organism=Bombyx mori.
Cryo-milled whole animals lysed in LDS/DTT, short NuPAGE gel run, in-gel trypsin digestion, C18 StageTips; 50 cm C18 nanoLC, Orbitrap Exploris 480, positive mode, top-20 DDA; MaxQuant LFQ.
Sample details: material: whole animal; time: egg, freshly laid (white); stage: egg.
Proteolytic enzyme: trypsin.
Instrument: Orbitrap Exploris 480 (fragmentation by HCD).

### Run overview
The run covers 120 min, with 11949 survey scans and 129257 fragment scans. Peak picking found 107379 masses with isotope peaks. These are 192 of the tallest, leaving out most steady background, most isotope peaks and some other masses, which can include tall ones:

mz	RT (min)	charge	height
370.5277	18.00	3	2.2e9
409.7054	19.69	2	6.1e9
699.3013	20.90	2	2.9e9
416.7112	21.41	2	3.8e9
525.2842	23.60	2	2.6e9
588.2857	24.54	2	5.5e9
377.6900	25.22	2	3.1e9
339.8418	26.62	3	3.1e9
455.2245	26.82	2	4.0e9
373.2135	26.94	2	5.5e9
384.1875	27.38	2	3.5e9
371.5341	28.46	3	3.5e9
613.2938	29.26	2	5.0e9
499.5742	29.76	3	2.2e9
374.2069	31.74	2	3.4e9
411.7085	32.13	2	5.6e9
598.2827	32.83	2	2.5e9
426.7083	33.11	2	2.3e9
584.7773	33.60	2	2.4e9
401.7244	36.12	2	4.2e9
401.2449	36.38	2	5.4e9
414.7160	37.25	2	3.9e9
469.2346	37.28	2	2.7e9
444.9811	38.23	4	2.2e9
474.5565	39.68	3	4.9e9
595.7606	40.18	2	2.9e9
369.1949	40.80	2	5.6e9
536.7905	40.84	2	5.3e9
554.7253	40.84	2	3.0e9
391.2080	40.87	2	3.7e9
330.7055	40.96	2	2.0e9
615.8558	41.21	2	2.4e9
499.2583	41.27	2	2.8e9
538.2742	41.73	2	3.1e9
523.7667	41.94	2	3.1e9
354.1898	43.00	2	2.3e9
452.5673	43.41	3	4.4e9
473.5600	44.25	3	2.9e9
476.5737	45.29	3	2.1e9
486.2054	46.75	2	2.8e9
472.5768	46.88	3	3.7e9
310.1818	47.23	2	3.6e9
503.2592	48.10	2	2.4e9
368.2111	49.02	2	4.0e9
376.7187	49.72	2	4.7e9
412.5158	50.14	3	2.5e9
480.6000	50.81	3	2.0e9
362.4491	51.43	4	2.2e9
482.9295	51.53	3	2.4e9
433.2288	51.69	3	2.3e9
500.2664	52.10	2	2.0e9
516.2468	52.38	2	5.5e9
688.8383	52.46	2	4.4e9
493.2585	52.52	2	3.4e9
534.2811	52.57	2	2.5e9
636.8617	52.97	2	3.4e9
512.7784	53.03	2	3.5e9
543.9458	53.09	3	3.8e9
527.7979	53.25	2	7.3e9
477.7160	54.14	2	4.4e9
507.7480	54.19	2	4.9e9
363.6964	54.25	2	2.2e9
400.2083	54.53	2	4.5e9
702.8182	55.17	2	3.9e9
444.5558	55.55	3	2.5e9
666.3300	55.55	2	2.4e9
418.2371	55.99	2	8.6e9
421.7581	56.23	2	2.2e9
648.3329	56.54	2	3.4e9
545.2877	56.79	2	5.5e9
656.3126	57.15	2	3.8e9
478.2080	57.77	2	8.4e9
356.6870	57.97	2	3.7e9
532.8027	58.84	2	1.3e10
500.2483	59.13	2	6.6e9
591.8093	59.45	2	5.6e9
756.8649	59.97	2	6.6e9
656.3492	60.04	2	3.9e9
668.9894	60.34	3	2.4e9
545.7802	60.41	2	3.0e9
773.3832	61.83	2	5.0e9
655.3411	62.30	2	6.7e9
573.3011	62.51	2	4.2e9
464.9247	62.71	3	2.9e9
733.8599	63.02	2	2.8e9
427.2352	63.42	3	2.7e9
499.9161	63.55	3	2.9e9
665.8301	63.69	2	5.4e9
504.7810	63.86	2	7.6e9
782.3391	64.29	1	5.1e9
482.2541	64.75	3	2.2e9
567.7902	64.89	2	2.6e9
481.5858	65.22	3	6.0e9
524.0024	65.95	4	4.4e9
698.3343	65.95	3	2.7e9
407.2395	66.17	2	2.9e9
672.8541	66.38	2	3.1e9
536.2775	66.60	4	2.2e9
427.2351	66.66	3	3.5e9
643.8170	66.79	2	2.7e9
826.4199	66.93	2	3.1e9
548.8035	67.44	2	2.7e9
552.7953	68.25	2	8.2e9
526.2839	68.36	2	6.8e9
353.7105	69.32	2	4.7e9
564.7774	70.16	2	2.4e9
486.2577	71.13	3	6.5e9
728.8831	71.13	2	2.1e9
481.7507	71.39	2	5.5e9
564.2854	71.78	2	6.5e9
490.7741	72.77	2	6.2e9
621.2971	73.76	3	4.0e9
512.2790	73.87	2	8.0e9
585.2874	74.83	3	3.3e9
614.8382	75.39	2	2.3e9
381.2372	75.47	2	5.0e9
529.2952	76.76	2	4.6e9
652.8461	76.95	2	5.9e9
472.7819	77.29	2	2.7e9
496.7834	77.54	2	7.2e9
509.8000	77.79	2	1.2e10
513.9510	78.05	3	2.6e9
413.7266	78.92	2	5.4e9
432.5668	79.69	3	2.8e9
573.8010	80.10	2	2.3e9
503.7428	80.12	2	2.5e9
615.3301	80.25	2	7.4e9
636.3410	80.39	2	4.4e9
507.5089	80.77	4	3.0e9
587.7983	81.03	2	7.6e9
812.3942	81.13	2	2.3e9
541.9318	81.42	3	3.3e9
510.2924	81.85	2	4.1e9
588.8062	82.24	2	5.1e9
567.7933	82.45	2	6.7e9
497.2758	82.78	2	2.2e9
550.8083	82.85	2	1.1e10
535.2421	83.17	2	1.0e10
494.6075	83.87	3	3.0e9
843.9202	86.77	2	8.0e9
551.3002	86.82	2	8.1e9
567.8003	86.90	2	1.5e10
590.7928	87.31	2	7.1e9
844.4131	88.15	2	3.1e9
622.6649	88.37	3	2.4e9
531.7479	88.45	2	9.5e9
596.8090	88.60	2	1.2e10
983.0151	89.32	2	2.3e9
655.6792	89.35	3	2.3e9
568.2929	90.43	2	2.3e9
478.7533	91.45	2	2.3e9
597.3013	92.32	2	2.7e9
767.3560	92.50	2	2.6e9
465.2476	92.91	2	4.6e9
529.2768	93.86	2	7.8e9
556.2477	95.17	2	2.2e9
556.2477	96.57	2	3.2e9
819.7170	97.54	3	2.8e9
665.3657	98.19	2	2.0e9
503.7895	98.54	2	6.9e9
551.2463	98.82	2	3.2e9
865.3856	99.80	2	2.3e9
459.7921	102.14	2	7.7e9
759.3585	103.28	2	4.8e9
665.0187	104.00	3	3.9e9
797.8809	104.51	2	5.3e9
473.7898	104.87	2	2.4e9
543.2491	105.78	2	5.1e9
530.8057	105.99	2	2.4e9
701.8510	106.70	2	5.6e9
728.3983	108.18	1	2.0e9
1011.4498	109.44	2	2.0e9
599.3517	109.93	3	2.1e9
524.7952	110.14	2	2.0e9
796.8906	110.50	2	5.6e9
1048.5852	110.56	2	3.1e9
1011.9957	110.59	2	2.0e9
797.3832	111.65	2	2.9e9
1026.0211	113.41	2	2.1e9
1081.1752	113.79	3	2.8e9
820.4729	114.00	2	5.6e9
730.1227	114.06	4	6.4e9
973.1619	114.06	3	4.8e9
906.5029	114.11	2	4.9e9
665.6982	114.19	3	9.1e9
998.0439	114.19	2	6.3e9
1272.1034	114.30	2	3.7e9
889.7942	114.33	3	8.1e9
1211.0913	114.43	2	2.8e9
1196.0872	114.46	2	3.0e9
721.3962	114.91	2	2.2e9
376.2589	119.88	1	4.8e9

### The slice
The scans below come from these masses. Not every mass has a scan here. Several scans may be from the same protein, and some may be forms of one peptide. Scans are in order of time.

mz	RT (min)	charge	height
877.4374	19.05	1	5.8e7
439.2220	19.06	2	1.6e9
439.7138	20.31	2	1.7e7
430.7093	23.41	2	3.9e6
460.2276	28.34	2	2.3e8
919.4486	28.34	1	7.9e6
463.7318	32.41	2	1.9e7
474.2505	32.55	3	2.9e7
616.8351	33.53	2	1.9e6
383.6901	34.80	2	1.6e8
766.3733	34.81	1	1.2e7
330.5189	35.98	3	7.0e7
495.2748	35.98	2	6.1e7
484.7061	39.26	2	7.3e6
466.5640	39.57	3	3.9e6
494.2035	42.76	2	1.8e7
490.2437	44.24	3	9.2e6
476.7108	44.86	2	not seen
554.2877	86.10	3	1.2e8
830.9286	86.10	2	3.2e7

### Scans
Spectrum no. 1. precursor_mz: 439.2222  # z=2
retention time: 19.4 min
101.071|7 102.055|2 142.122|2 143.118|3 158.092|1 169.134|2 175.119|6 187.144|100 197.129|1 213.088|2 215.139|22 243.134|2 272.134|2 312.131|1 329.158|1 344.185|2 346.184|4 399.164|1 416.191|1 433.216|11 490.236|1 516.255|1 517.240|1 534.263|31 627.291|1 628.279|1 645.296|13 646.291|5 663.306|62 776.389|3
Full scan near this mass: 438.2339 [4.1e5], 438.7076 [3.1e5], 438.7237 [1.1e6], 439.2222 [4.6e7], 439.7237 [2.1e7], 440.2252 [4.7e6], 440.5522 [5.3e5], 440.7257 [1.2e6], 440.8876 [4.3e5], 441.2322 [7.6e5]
Assignments: {"175.119": "y1 +R", "346.184": "y3 +GN", "433.216": "y4 +S", "534.263": "y5 +T", "663.306": "y6 +E", "776.389": "y7 +L", "215.139": "b2 +TL", "344.185": "b3 +E", "158.092": "y1-17", "272.134": "y2-17", "329.158": "y3-17", "416.191": "y4-17", "516.255": "y5-18", "517.240": "y5-17", "645.296": "y6-18", "197.129": "b2-18", "187.144": "a2", "243.134": "internal-LE", "102.055": "imm. E"}
Best candidate: TLETSGNR, 99%
Protein: a variant or close relative of Low molecular mass lipoprotein 3 (LP3, Q00802)

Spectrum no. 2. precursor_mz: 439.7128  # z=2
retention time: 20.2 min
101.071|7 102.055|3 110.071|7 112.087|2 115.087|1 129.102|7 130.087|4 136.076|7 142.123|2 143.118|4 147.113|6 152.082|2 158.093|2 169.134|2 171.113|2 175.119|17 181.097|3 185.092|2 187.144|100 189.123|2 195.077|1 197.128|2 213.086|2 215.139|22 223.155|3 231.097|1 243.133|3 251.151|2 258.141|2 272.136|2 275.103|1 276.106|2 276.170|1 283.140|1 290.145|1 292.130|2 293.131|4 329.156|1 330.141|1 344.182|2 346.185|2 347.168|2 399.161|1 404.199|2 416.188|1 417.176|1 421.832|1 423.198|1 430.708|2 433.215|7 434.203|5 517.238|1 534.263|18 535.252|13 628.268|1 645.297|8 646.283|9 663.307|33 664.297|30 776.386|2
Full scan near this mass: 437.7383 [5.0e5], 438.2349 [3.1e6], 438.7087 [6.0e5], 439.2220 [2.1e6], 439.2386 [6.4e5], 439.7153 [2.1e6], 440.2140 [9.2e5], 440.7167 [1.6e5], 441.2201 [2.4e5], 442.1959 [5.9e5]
Compared with scan 1, this peptide measures about 0.98 Da heavier. Recurring here: that scan's b2, b3 and y1. Moved by the same mass: that scan's y3 to 347.168, y4 to 434.203, y5 to 535.252, y6 to 664.297.
Assignments: {"175.119": "y1 +R", "290.145": "y2 +N(deam)", "347.168": "y3 +G", "434.203": "y4 +S", "535.252": "y5 +T", "664.297": "y6 +E", "215.139": "b2 +TL", "344.182": "b3 +E", "158.093": "y1-17", "272.136": "y2-18", "329.156": "y3-18", "330.141": "y3-17", "416.188": "y4-18", "417.176": "y4-17", "517.238": "y5-18", "646.283": "y6-18", "197.128": "b2-18", "187.144": "a2", "430.708": "prec-18^2+", "213.086": "internal-ET-18", "231.097": "internal-ET", "243.133": "internal-LE", "102.055": "imm. E", "112.087": "imm. R-17"}
Best candidate: TLETSGN(deam)R, 75%; else TLETSGNR picked at isotope +1, 20%
Deamidation and a 13C precursor both add about 1 Da.
Protein: a variant or close relative of Low molecular mass lipoprotein 3 (LP3, Q00802)

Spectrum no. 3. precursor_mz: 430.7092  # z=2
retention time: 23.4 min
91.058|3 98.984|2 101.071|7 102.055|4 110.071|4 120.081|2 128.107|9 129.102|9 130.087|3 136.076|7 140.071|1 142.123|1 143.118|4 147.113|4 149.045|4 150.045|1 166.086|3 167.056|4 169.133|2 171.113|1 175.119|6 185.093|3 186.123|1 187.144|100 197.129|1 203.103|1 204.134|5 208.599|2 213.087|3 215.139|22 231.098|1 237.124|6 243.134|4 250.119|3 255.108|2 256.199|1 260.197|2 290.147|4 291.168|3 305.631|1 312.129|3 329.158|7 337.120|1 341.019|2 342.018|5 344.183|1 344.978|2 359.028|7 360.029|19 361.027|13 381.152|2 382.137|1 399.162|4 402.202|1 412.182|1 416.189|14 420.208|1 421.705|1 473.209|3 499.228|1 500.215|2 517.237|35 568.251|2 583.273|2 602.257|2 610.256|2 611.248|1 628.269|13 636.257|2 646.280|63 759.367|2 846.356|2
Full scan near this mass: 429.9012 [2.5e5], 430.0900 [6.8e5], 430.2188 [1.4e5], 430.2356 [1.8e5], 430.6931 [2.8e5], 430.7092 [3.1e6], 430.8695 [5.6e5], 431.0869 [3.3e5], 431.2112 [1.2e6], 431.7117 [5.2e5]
Relative to scan 1, the neutral mass is about 17.03 Da lighter. The peaks in common include that scan's b2, b3 and y1. Shifted by that mass: that scan's y3 to 329.158, y4 to 416.189, y5 to 517.237, y6 to 646.280, y7 to 759.367.
Assignments: {"175.119": "y1 +R", "329.158": "y3 +GN(-nh3)", "416.189": "y4 +S", "208.599": "y4^2+", "517.237": "y5 +T", "646.280": "y6 +E", "759.367": "y7 +L", "215.139": "b2 +TL", "344.183": "b3 +E", "255.108": "y2-17", "312.129": "y3-17", "399.162": "y4-17", "499.228": "y5-18", "500.215": "y5-17", "250.119": "y5-18^2+", "628.269": "y6-18", "197.129": "b2-18", "187.144": "a2", "421.705": "prec-18^2+", "203.103": "internal-ET-28", "213.087": "internal-ET-18", "231.098": "internal-ET", "243.134": "internal-LE", "102.055": "imm. E"}
Best candidate: TLETSGN(-nh3)R, 75%
Protein: a variant or close relative of Low molecular mass lipoprotein 3 (LP3, Q00802), if the peptide is right

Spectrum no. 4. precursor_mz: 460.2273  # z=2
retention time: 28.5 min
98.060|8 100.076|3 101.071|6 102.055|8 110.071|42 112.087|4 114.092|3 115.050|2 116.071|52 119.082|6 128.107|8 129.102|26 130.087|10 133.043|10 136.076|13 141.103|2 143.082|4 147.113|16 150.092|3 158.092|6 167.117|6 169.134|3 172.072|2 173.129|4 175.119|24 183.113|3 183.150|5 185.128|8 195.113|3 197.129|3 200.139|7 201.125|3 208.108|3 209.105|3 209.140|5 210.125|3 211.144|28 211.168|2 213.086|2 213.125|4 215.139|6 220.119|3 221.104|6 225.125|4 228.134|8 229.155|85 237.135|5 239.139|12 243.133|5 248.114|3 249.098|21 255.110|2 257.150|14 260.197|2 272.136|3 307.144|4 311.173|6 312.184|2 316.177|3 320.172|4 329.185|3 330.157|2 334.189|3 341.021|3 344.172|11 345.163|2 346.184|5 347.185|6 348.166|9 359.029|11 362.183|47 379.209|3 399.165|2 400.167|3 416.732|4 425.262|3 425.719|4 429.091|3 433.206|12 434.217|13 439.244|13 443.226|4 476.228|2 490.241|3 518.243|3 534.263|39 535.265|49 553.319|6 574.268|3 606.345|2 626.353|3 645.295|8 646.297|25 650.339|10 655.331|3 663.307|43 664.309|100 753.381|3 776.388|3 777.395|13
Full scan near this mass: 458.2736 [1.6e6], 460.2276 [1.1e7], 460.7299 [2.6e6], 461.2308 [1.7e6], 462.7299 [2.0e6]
Relative to scan 1, the neutral mass is about 42.01 Da heavier. The peaks in common include scan 1's y1, y3, y5, y6 and y7. Moved by the same mass: that scan's b2 to 257.150.
Assignments: {"175.119": "y1 +R", "346.184": "y3 +GN", "534.263": "y5 +TS", "663.307": "y6 +E", "776.388": "y7 +L", "257.150": "b2 +(ac)-TL", "574.268": "b5 +ETS", "158.092": "y1-17", "272.136": "y2-17", "208.108": "y4-18^2+", "645.295": "y6-18", "239.139": "b2-18", "116.071": "a1", "229.155": "a2", "102.055": "imm. E", "112.087": "imm. R-17"}
Best candidate: (ac)-TLETSGNR, 85%
Protein: a variant or close relative of Low molecular mass lipoprotein 3 (LP3, Q00802)

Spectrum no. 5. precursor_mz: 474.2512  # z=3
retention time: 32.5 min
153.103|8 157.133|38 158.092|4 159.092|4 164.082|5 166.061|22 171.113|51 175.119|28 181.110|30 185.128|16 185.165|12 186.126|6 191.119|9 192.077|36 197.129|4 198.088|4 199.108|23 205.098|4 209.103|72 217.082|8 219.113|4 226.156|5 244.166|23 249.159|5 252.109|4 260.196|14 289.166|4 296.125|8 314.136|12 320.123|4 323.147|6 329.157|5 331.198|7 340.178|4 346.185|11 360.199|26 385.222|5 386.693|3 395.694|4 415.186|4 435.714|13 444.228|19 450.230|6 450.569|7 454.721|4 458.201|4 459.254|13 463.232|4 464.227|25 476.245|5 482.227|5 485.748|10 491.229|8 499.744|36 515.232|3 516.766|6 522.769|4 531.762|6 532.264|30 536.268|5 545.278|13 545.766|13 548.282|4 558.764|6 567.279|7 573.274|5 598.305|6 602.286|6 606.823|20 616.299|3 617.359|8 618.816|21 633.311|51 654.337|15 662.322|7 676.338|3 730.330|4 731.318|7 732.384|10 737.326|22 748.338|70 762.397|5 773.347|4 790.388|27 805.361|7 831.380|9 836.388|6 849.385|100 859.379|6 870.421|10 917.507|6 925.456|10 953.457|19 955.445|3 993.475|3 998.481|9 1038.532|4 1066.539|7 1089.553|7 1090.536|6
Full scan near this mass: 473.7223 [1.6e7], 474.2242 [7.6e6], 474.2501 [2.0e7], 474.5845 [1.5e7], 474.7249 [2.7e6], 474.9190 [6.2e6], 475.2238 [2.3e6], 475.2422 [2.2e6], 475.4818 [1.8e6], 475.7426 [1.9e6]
Assignments: {"244.166": "y2 +PK", "331.198": "y3 +S", "617.359": "y5 +K(cam)T", "732.384": "y6 +D", "917.507": "y8 +GK", "459.254": "y8^2+", "516.766": "y9^2+ +D", "1089.553": "y10 +G", "545.278": "y10^2+", "618.816": "y11^2+ +F", "654.337": "y12^2+ +A", "185.128": "b2 +LA", "1090.536": "b10", "226.156": "y2-18", "536.268": "y10-18^2+", "157.133": "a2"}
Best candidate: LAFGDGKDK(cam)TSPK, 40%
Protein: a variant or close relative of Low molecular mass lipoprotein 3 (LP3, Q00802), if the peptide is right

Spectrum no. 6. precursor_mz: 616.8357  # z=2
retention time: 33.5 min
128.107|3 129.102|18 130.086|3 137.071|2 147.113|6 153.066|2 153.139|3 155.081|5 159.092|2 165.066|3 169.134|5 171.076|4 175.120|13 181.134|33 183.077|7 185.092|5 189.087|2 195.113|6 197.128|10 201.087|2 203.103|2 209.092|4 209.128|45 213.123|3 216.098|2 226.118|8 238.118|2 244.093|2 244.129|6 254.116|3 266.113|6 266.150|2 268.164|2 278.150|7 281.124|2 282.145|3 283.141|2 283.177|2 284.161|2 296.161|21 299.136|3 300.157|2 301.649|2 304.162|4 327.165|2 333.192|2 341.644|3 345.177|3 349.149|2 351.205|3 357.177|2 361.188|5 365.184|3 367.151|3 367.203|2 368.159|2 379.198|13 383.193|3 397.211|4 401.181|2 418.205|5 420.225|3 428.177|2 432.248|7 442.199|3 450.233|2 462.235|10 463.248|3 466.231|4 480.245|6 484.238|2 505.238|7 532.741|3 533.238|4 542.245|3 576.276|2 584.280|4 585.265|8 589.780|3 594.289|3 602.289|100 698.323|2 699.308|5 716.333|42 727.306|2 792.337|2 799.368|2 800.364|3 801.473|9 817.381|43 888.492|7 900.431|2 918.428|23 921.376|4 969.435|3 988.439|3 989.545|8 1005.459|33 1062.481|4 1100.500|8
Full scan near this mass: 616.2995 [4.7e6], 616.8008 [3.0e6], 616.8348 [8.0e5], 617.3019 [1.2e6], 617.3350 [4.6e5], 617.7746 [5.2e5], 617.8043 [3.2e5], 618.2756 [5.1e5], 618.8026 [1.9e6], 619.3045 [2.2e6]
Assignments: {"147.113": "y1 +K", "333.192": "y2 +W", "420.225": "y3 +S", "888.492": "y7", "989.545": "y8 +T", "244.129": "b2 +DK", "345.177": "b3 +T", "129.102": "y1-18", "130.086": "y1-17", "226.118": "b2-18", "327.165": "b3-18", "159.092": "imm. W"}
Best candidate: DKTSPK(cam)VSWK, 40%
Protein: a variant or close relative of Low molecular mass lipoprotein 3 (LP3, Q00802), if the peptide is right

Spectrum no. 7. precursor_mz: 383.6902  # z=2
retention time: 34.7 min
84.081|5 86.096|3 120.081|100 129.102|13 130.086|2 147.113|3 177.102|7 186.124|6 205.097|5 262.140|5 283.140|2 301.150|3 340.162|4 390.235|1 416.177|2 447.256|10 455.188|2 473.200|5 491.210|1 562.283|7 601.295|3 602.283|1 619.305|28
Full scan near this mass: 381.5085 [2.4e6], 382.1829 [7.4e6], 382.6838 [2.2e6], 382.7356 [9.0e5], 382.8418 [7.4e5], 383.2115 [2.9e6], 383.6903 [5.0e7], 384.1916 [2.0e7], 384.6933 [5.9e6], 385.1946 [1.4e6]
Assignments: {"147.113": "y1 +K", "262.140": "y2 +D", "390.235": "y3 +K", "447.256": "y4 +G", "562.283": "y5 +D", "619.305": "y6 +G", "205.097": "b2 +FG", "129.102": "y1-18", "130.086": "y1-17", "601.295": "y6-18", "602.283": "y6-17", "301.150": "y6-18^2+", "177.102": "a2", "186.124": "internal-GK", "416.177": "internal-DGKD", "84.081": "imm. K-17", "120.081": "imm. F"}
Best candidate: FGDGKDK, 99%
Protein: a variant or close relative of Low molecular mass lipoprotein 3 (LP3, Q00802)

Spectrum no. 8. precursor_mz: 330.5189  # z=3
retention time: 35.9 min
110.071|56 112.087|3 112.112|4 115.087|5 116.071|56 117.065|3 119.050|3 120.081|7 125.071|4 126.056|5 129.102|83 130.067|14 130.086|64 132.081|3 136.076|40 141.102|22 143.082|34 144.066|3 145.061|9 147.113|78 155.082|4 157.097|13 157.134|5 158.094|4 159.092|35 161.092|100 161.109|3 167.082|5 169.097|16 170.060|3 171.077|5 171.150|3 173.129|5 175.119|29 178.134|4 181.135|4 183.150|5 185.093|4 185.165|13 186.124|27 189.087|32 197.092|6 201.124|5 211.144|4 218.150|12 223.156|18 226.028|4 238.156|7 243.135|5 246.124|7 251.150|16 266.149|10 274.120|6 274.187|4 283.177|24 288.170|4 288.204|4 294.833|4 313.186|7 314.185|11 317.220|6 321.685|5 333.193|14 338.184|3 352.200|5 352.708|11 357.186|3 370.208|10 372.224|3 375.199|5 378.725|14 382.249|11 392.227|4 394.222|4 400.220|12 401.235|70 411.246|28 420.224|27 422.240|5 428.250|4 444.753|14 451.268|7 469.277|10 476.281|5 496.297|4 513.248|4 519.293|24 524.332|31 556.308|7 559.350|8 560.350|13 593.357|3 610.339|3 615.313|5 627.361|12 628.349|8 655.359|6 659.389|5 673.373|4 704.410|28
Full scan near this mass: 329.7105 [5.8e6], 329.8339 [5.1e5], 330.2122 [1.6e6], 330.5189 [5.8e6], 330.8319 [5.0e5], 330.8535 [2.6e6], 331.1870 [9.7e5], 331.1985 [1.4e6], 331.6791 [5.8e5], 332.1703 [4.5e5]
Assignments: {"147.113": "y1 +K", "333.193": "y2 +W", "420.224": "y3 +S", "519.293": "y4 +V", "704.410": "y5 +K(cam)", "352.708": "y5^2+", "401.235": "y6^2+ +P", "444.753": "y7^2+ +S", "189.087": "b2 +TS", "129.102": "y1-18", "130.086": "y1-17", "392.227": "y6-18^2+", "171.077": "b2-18", "161.092": "a2", "352.200": "internal-SPK(cam)-18", "370.208": "internal-SPK(cam)", "372.224": "internal-K(cam)VS", "469.277": "internal-SPK(cam)V", "655.359": "internal-PK(cam)VSW", "159.092": "imm. W"}
Best candidate: TSPK(cam)VSWK, 90%
Protein: a variant or close relative of Low molecular mass lipoprotein 3 (LP3, Q00802)

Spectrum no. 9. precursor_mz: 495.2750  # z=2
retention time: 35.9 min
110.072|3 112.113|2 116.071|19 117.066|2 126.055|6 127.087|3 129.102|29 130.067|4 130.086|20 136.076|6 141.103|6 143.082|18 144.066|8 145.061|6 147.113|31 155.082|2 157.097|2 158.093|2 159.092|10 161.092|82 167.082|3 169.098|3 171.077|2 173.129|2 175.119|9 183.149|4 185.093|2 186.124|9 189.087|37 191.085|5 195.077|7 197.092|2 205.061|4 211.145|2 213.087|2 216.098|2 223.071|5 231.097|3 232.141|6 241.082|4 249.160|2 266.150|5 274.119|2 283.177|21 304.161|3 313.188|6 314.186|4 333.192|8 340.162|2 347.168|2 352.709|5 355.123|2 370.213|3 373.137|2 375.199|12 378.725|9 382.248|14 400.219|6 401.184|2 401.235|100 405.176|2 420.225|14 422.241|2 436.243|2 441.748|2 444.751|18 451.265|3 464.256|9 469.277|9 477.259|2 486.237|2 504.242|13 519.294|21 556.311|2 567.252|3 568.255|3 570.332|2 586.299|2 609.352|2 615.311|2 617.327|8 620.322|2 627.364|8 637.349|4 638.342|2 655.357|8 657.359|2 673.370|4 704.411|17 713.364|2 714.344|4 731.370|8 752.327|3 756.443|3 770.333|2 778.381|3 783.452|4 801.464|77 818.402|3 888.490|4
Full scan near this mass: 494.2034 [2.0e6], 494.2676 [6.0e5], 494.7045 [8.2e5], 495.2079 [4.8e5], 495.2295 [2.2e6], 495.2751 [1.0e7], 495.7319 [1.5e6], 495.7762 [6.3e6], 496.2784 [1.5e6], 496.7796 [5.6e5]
The same neutral mass as scan 8, in a different charge state and at about the same time. The peaks in common include that scan's y1, y2, y3, y4, y5, y5^2+, y6^2+ and y7^2+.
Assignments: {"147.113": "y1 +K", "333.192": "y2 +W", "420.225": "y3 +S", "519.294": "y4 +V", "704.411": "y5 +K(cam)", "352.709": "y5^2+", "801.464": "y6 +P", "401.235": "y6^2+", "888.490": "y7 +S", "444.751": "y7^2+", "189.087": "b2 +TS", "657.359": "b6", "129.102": "y1-18", "130.086": "y1-17", "783.452": "y6-18", "171.077": "b2-18", "161.092": "a2", "157.097": "internal-SP-28", "167.082": "internal-SP-18", "185.093": "internal-SP", "274.119": "internal-SW", "283.177": "internal-PK(cam)", "382.248": "internal-PK(cam)V", "469.277": "internal-SPK(cam)V", "655.357": "internal-PK(cam)VSW", "159.092": "imm. W"}
Best candidate: TSPK(cam)VSWK, 90%
Protein: a variant or close relative of Low molecular mass lipoprotein 3 (LP3, Q00802)

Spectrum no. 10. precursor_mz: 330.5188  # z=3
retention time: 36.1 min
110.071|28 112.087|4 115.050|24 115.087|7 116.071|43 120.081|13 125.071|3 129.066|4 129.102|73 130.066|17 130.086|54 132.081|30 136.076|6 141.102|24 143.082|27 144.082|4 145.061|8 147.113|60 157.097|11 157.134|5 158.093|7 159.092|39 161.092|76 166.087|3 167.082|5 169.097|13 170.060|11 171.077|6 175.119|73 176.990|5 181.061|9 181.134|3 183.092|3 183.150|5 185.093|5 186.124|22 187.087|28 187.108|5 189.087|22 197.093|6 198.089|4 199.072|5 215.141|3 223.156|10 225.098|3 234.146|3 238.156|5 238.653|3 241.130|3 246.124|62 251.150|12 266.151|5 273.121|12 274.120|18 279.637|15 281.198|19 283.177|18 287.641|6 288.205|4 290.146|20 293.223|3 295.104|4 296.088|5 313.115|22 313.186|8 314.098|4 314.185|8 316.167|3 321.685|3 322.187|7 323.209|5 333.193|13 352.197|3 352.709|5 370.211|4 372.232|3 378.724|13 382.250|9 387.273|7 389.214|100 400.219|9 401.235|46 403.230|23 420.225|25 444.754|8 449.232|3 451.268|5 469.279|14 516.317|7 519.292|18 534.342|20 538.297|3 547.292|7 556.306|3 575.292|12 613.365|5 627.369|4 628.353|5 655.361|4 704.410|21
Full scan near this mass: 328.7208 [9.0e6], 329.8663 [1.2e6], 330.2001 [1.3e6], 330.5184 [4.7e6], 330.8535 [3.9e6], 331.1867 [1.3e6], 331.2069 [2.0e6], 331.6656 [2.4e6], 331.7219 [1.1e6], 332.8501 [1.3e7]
Same precursor as scan 8 and at about the same time. Shared peaks include that scan's y1, y2, y3, y4, y5, y5^2+, y6^2+ and y7^2+.
Assignments: {"147.113": "y1 +K", "333.193": "y2 +W", "420.225": "y3 +S", "519.292": "y4 +V", "704.410": "y5 +K(cam)", "352.709": "y5^2+", "401.235": "y6^2+ +P", "444.754": "y7^2+ +S", "189.087": "b2 +TS", "129.102": "y1-18", "130.086": "y1-17", "316.167": "y2-17", "171.077": "b2-18", "161.092": "a2", "352.197": "internal-SPK(cam)-18", "370.211": "internal-SPK(cam)", "469.279": "internal-SPK(cam)V", "655.361": "internal-PK(cam)VSW", "159.092": "imm. W"}
Best candidate: TSPK(cam)VSWK, 90%
Protein: a variant or close relative of Low molecular mass lipoprotein 3 (LP3, Q00802)

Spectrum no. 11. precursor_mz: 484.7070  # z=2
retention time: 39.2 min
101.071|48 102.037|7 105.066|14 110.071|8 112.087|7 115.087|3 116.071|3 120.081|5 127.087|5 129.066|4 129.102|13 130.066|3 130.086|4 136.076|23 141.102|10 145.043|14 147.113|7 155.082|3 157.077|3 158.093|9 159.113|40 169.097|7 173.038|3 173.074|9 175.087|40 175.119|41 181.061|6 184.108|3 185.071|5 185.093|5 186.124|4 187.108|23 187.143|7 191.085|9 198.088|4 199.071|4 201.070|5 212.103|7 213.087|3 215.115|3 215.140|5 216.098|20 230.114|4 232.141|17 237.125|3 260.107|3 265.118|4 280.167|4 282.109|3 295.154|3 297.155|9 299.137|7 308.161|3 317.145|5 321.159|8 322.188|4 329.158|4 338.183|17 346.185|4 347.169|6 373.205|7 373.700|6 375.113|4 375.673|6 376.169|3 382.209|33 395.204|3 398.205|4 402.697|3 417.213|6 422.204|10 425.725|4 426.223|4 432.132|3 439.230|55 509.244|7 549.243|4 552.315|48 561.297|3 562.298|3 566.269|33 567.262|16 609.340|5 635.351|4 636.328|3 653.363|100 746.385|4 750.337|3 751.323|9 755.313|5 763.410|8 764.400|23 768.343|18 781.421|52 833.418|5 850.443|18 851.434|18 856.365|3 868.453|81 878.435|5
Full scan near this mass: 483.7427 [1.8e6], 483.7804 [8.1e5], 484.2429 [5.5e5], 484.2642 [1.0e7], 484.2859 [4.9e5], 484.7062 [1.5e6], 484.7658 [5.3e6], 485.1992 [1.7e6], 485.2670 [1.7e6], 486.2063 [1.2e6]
Assignments: {"175.119": "y1 +R", "232.141": "y2 +G", "346.185": "y3 +N", "509.244": "y4 +Y", "566.269": "y5 +G", "768.343": "y6 +W(ox)", "201.070": "b2 +MS(-h2o)", "158.093": "y1-17", "215.115": "y2-17", "329.158": "y3-17", "549.243": "y5-17", "751.323": "y6-17", "173.074": "a2", "112.087": "imm. R-17", "136.076": "imm. Y"}
Best candidate: MS(-h2o)W(ox)GYNGR, 40%
Protein: a variant or close relative of Low molecular mass lipoprotein 3 (LP3, Q00802), if the peptide is right

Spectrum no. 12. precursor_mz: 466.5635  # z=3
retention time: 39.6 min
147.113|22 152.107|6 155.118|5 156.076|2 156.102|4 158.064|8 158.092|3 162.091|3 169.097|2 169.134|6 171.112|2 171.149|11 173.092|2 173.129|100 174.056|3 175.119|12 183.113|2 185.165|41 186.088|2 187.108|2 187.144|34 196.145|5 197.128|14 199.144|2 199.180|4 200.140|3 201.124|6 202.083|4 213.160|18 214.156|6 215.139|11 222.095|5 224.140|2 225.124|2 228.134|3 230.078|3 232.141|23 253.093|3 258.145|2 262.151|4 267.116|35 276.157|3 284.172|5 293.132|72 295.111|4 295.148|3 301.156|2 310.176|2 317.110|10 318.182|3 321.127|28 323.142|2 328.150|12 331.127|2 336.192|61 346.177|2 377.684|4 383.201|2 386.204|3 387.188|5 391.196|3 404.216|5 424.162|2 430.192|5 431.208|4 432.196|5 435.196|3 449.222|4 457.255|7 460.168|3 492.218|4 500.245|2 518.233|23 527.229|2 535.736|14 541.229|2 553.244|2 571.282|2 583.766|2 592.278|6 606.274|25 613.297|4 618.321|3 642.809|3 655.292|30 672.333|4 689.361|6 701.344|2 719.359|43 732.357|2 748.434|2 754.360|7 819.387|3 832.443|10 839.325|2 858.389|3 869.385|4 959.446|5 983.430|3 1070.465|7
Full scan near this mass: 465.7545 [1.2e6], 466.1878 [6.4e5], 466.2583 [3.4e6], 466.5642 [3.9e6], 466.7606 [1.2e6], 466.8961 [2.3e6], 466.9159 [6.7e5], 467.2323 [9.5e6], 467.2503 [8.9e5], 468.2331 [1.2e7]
Assignments: {"175.119": "y1 +R", "232.141": "y2 +G", "518.233": "y5 +GND", "655.292": "y6 +H", "328.150": "y6^2+", "754.360": "y7 +V", "377.684": "y7^2+", "869.385": "y8 +D", "435.196": "y8^2+", "983.430": "y9 +N", "492.218": "y9^2+", "1070.465": "y10 +S", "535.736": "y10^2+", "592.278": "y11^2+ +L", "215.139": "b2 +LT", "158.092": "y1-17", "197.128": "b2-18", "187.144": "a2", "317.110": "internal-SND", "424.162": "internal-HGND", "430.192": "internal-LSND"}
Best candidate: LTLSNDVHGNDGR, 99%
Protein: a variant or close relative of Low molecular mass lipoprotein 3 (LP3, Q00802)

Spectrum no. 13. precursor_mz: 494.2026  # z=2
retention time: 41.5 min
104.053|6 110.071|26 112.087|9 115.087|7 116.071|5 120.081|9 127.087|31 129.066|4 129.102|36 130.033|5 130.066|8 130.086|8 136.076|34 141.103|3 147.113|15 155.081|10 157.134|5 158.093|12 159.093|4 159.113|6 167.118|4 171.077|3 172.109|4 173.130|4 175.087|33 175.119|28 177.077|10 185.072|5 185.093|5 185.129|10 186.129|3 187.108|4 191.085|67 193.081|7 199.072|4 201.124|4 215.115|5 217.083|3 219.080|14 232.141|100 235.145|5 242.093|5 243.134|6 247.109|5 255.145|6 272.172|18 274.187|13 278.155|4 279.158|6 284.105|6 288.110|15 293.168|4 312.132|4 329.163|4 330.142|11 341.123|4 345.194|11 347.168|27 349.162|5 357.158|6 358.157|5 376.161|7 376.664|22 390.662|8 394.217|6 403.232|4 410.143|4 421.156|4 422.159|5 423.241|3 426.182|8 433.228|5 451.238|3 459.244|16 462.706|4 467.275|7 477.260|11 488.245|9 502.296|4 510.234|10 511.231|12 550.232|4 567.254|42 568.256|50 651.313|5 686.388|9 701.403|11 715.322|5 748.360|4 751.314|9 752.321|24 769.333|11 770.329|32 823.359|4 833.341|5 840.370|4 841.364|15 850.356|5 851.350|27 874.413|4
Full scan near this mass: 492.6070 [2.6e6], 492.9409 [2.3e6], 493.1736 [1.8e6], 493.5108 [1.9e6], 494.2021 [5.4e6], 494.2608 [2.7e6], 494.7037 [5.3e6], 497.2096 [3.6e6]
Assignments: {"175.119": "y1 +R", "232.141": "y2 +G", "347.168": "y3 +N(deam)", "510.234": "y4 +Y", "567.254": "y5 +G", "769.333": "y6 +W(ox)", "219.080": "b2 +MS", "421.156": "b3 +W(ox)", "158.093": "y1-17", "215.115": "y2-17", "330.142": "y3-17", "247.109": "y4-17^2+", "550.232": "y5-17", "191.085": "a2", "104.053": "imm. M", "112.087": "imm. R-17", "136.076": "imm. Y", "159.093": "imm. W"}
Best candidate: MSW(ox)GYN(deam)GR, 98%
Protein: a variant or close relative of Low molecular mass lipoprotein 3 (LP3, Q00802)

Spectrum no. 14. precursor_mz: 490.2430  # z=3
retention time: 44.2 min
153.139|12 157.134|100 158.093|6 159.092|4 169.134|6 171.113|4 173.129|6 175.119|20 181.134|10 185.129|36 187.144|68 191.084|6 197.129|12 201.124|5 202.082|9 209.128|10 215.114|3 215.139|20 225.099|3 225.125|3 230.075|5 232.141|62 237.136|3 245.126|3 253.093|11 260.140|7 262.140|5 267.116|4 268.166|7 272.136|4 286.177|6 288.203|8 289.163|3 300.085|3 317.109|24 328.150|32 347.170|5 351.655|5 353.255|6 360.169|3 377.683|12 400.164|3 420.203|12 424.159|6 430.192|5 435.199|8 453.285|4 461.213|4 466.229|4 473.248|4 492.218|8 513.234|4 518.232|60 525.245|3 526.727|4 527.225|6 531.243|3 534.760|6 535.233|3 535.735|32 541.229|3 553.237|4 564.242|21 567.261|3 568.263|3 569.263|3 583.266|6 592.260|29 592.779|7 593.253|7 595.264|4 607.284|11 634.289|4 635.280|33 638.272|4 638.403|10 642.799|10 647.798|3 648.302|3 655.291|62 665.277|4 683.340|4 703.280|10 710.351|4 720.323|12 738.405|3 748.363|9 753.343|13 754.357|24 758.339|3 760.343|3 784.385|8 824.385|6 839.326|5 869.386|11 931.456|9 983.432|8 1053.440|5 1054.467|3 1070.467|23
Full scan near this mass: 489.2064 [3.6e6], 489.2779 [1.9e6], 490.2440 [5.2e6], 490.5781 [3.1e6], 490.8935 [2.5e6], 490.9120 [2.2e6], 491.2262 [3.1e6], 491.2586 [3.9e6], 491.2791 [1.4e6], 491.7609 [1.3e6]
Relative to scan 12, this peptide measures about 71.04 Da heavier. Shared peaks include scan 12's y7, y7^2+, y8, y8^2+, y9, y9^2+, y10 and y10^2+. Moved by the same mass: that scan's b2 to 286.177 (b3 here).
Assignments: {"175.119": "y1 +R", "232.141": "y2 +G", "347.170": "y3 +D", "461.213": "y4 +N", "518.232": "y5 +G", "655.291": "y6 +H", "328.150": "y6^2+", "754.357": "y7 +V", "377.683": "y7^2+", "869.386": "y8 +D", "435.199": "y8^2+", "983.432": "y9 +N", "492.218": "y9^2+", "1070.467": "y10 +S", "535.735": "y10^2+", "642.799": "y12^2+ +TL", "185.129": "b2 +AL", "286.177": "b3 +T", "158.093": "y1-17", "215.114": "y2-17", "638.272": "y6-17", "1053.440": "y10-17", "526.727": "y10-18^2+", "527.225": "y10-17^2+", "583.266": "y11-18^2+", "634.289": "y12-17^2+", "268.166": "b3-18", "157.134": "a2", "173.129": "internal-LS-28", "187.144": "internal-LT-28", "197.129": "internal-LT-18", "201.124": "internal-LS", "202.082": "internal-SN", "215.139": "internal-LT", "230.075": "internal-ND", "237.136": "internal-VH", "317.109": "internal-SND", "424.159": "internal-HGND", "430.192": "internal-LSND"}
Best candidate: ALTLSNDVHGNDGR, 99%
Protein: a variant or close relative of Low molecular mass lipoprotein 3 (LP3, Q00802)

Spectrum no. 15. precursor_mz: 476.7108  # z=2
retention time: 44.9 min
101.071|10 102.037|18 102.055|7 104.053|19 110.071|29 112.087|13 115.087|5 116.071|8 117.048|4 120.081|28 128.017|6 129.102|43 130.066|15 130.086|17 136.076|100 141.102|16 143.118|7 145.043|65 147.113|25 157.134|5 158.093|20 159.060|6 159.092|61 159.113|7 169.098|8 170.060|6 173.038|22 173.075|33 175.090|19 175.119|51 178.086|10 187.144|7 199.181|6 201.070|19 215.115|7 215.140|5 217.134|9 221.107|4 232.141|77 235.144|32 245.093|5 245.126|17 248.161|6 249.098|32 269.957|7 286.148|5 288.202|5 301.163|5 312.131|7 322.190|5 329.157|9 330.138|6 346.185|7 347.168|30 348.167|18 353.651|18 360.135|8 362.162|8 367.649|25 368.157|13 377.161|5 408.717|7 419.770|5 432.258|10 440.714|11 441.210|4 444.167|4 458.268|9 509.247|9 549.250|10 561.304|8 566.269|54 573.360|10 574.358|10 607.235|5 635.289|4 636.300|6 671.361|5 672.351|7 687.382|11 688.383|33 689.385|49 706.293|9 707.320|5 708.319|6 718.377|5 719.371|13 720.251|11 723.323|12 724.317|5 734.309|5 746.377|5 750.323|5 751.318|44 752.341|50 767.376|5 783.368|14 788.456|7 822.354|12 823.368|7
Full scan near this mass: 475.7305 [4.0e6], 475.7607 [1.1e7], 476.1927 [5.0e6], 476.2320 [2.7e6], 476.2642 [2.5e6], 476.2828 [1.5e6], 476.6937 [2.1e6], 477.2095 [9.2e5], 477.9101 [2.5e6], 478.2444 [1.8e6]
Assignments: {"175.119": "y1 +R", "232.141": "y2 +G", "346.185": "y3 +N", "509.247": "y4 +Y", "566.269": "y5 +G", "752.341": "y6 +W", "201.070": "b2 +MS(-h2o)", "444.167": "b4 +WG", "607.235": "b5 +Y", "158.093": "y1-17", "215.115": "y2-17", "329.157": "y3-17", "173.075": "a2", "104.053": "imm. M", "112.087": "imm. R-17", "136.076": "imm. Y", "159.092": "imm. W"}
Best candidate: MS(-h2o)WGYNGR, 80%
Protein: a variant or close relative of Low molecular mass lipoprotein 3 (LP3, Q00802), if the peptide is right

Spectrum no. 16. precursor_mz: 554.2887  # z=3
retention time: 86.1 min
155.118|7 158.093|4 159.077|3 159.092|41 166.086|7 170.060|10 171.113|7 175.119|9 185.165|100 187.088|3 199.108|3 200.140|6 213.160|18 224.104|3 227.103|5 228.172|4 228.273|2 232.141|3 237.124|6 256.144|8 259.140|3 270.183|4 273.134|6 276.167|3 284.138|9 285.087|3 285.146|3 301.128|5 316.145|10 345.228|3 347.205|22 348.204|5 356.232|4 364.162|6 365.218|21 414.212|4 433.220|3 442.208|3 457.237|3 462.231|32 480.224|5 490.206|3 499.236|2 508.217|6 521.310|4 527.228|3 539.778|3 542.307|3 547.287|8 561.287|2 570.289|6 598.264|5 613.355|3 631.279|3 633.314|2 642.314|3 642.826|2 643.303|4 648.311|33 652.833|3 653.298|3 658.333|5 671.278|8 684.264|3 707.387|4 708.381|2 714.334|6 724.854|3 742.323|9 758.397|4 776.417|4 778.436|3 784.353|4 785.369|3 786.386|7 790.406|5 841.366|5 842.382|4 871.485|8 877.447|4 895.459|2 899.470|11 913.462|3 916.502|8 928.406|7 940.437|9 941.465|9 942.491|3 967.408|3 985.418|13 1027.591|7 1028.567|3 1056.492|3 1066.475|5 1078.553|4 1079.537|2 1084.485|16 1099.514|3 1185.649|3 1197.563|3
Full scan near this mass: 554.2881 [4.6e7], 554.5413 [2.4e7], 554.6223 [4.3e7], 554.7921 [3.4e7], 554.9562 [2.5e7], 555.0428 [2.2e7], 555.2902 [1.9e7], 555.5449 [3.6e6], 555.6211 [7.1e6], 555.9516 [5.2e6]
Assignments: {"166.086": "y1 +F", "237.124": "y2 +A", "365.218": "y3 +K", "521.310": "y5 +GV", "707.387": "y6 +W", "778.436": "y7 +A", "1078.553": "y9 +HY", "539.778": "y9^2+", "652.833": "y11^2+ +PE", "724.854": "y13^2+ +GS", "213.160": "b2 +VI", "270.183": "b3 +G", "1197.563": "b11", "433.220": "b8-18^2+", "185.165": "a2", "356.232": "internal-GVKA", "364.162": "internal-PEH", "414.212": "internal-AWGV", "527.228": "internal-PEHY", "598.264": "internal-PEHYA", "159.092": "imm. W"}
Best candidate: VIGSPEHYAWGVKAF, 99%
Protein: a variant or close relative of Low molecular mass lipoprotein 3 (LP3, Q00802)
Probably mixed in: FREPQQLKPWTGVWDATR [z=4] - y1 175.119, y2 276.167, y3 347.205, y4 462.231, y5 648.311, b5 658.333, b6 786.386, b7 899.470

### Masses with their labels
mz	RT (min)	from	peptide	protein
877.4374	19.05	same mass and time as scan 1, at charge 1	TLETSGNR	a variant or close relative of LP3
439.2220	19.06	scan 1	TLETSGNR	a variant or close relative of LP3
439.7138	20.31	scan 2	TLETSGN(deam)R (uncertain)	a variant or close relative of LP3
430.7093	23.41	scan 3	TLETSGN(-nh3)R (uncertain)	a variant or close relative of LP3, if the peptide is right
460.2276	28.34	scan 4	(ac)-TLETSGNR	a variant or close relative of LP3
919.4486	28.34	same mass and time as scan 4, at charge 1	(ac)-TLETSGNR	a variant or close relative of LP3
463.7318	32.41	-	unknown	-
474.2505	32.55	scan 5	LAFGDGKDK(cam)TSPK (only a guess)	a variant or close relative of LP3, if the peptide is right
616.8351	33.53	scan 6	DKTSPK(cam)VSWK (only a guess)	a variant or close relative of LP3, if the peptide is right
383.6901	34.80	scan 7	FGDGKDK	a variant or close relative of LP3
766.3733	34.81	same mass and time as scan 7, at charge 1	FGDGKDK	a variant or close relative of LP3
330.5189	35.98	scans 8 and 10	TSPK(cam)VSWK	a variant or close relative of LP3
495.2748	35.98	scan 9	TSPK(cam)VSWK	a variant or close relative of LP3
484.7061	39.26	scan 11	MS(-h2o)W(ox)GYNGR (only a guess)	a variant or close relative of LP3, if the peptide is right
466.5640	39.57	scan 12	LTLSNDVHGNDGR	a variant or close relative of LP3
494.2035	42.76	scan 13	MSW(ox)GYN(deam)GR	a variant or close relative of LP3
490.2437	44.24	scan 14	ALTLSNDVHGNDGR	a variant or close relative of LP3
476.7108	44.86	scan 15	MS(-h2o)WGYNGR (uncertain)	a variant or close relative of LP3, if the peptide is right
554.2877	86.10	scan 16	VIGSPEHYAWGVKAF	a variant or close relative of LP3
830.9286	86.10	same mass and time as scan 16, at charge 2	VIGSPEHYAWGVKAF	a variant or close relative of LP3

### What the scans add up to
- Scans 1, 2, 4, 7, 8, 9, 10, 12, 13, 14 and 16: 7 peptides of Low molecular mass lipoprotein 3 (LP3, Q00802) or of its close relatives. Scans 3, 5, 6, 11 and 15 may belong here too.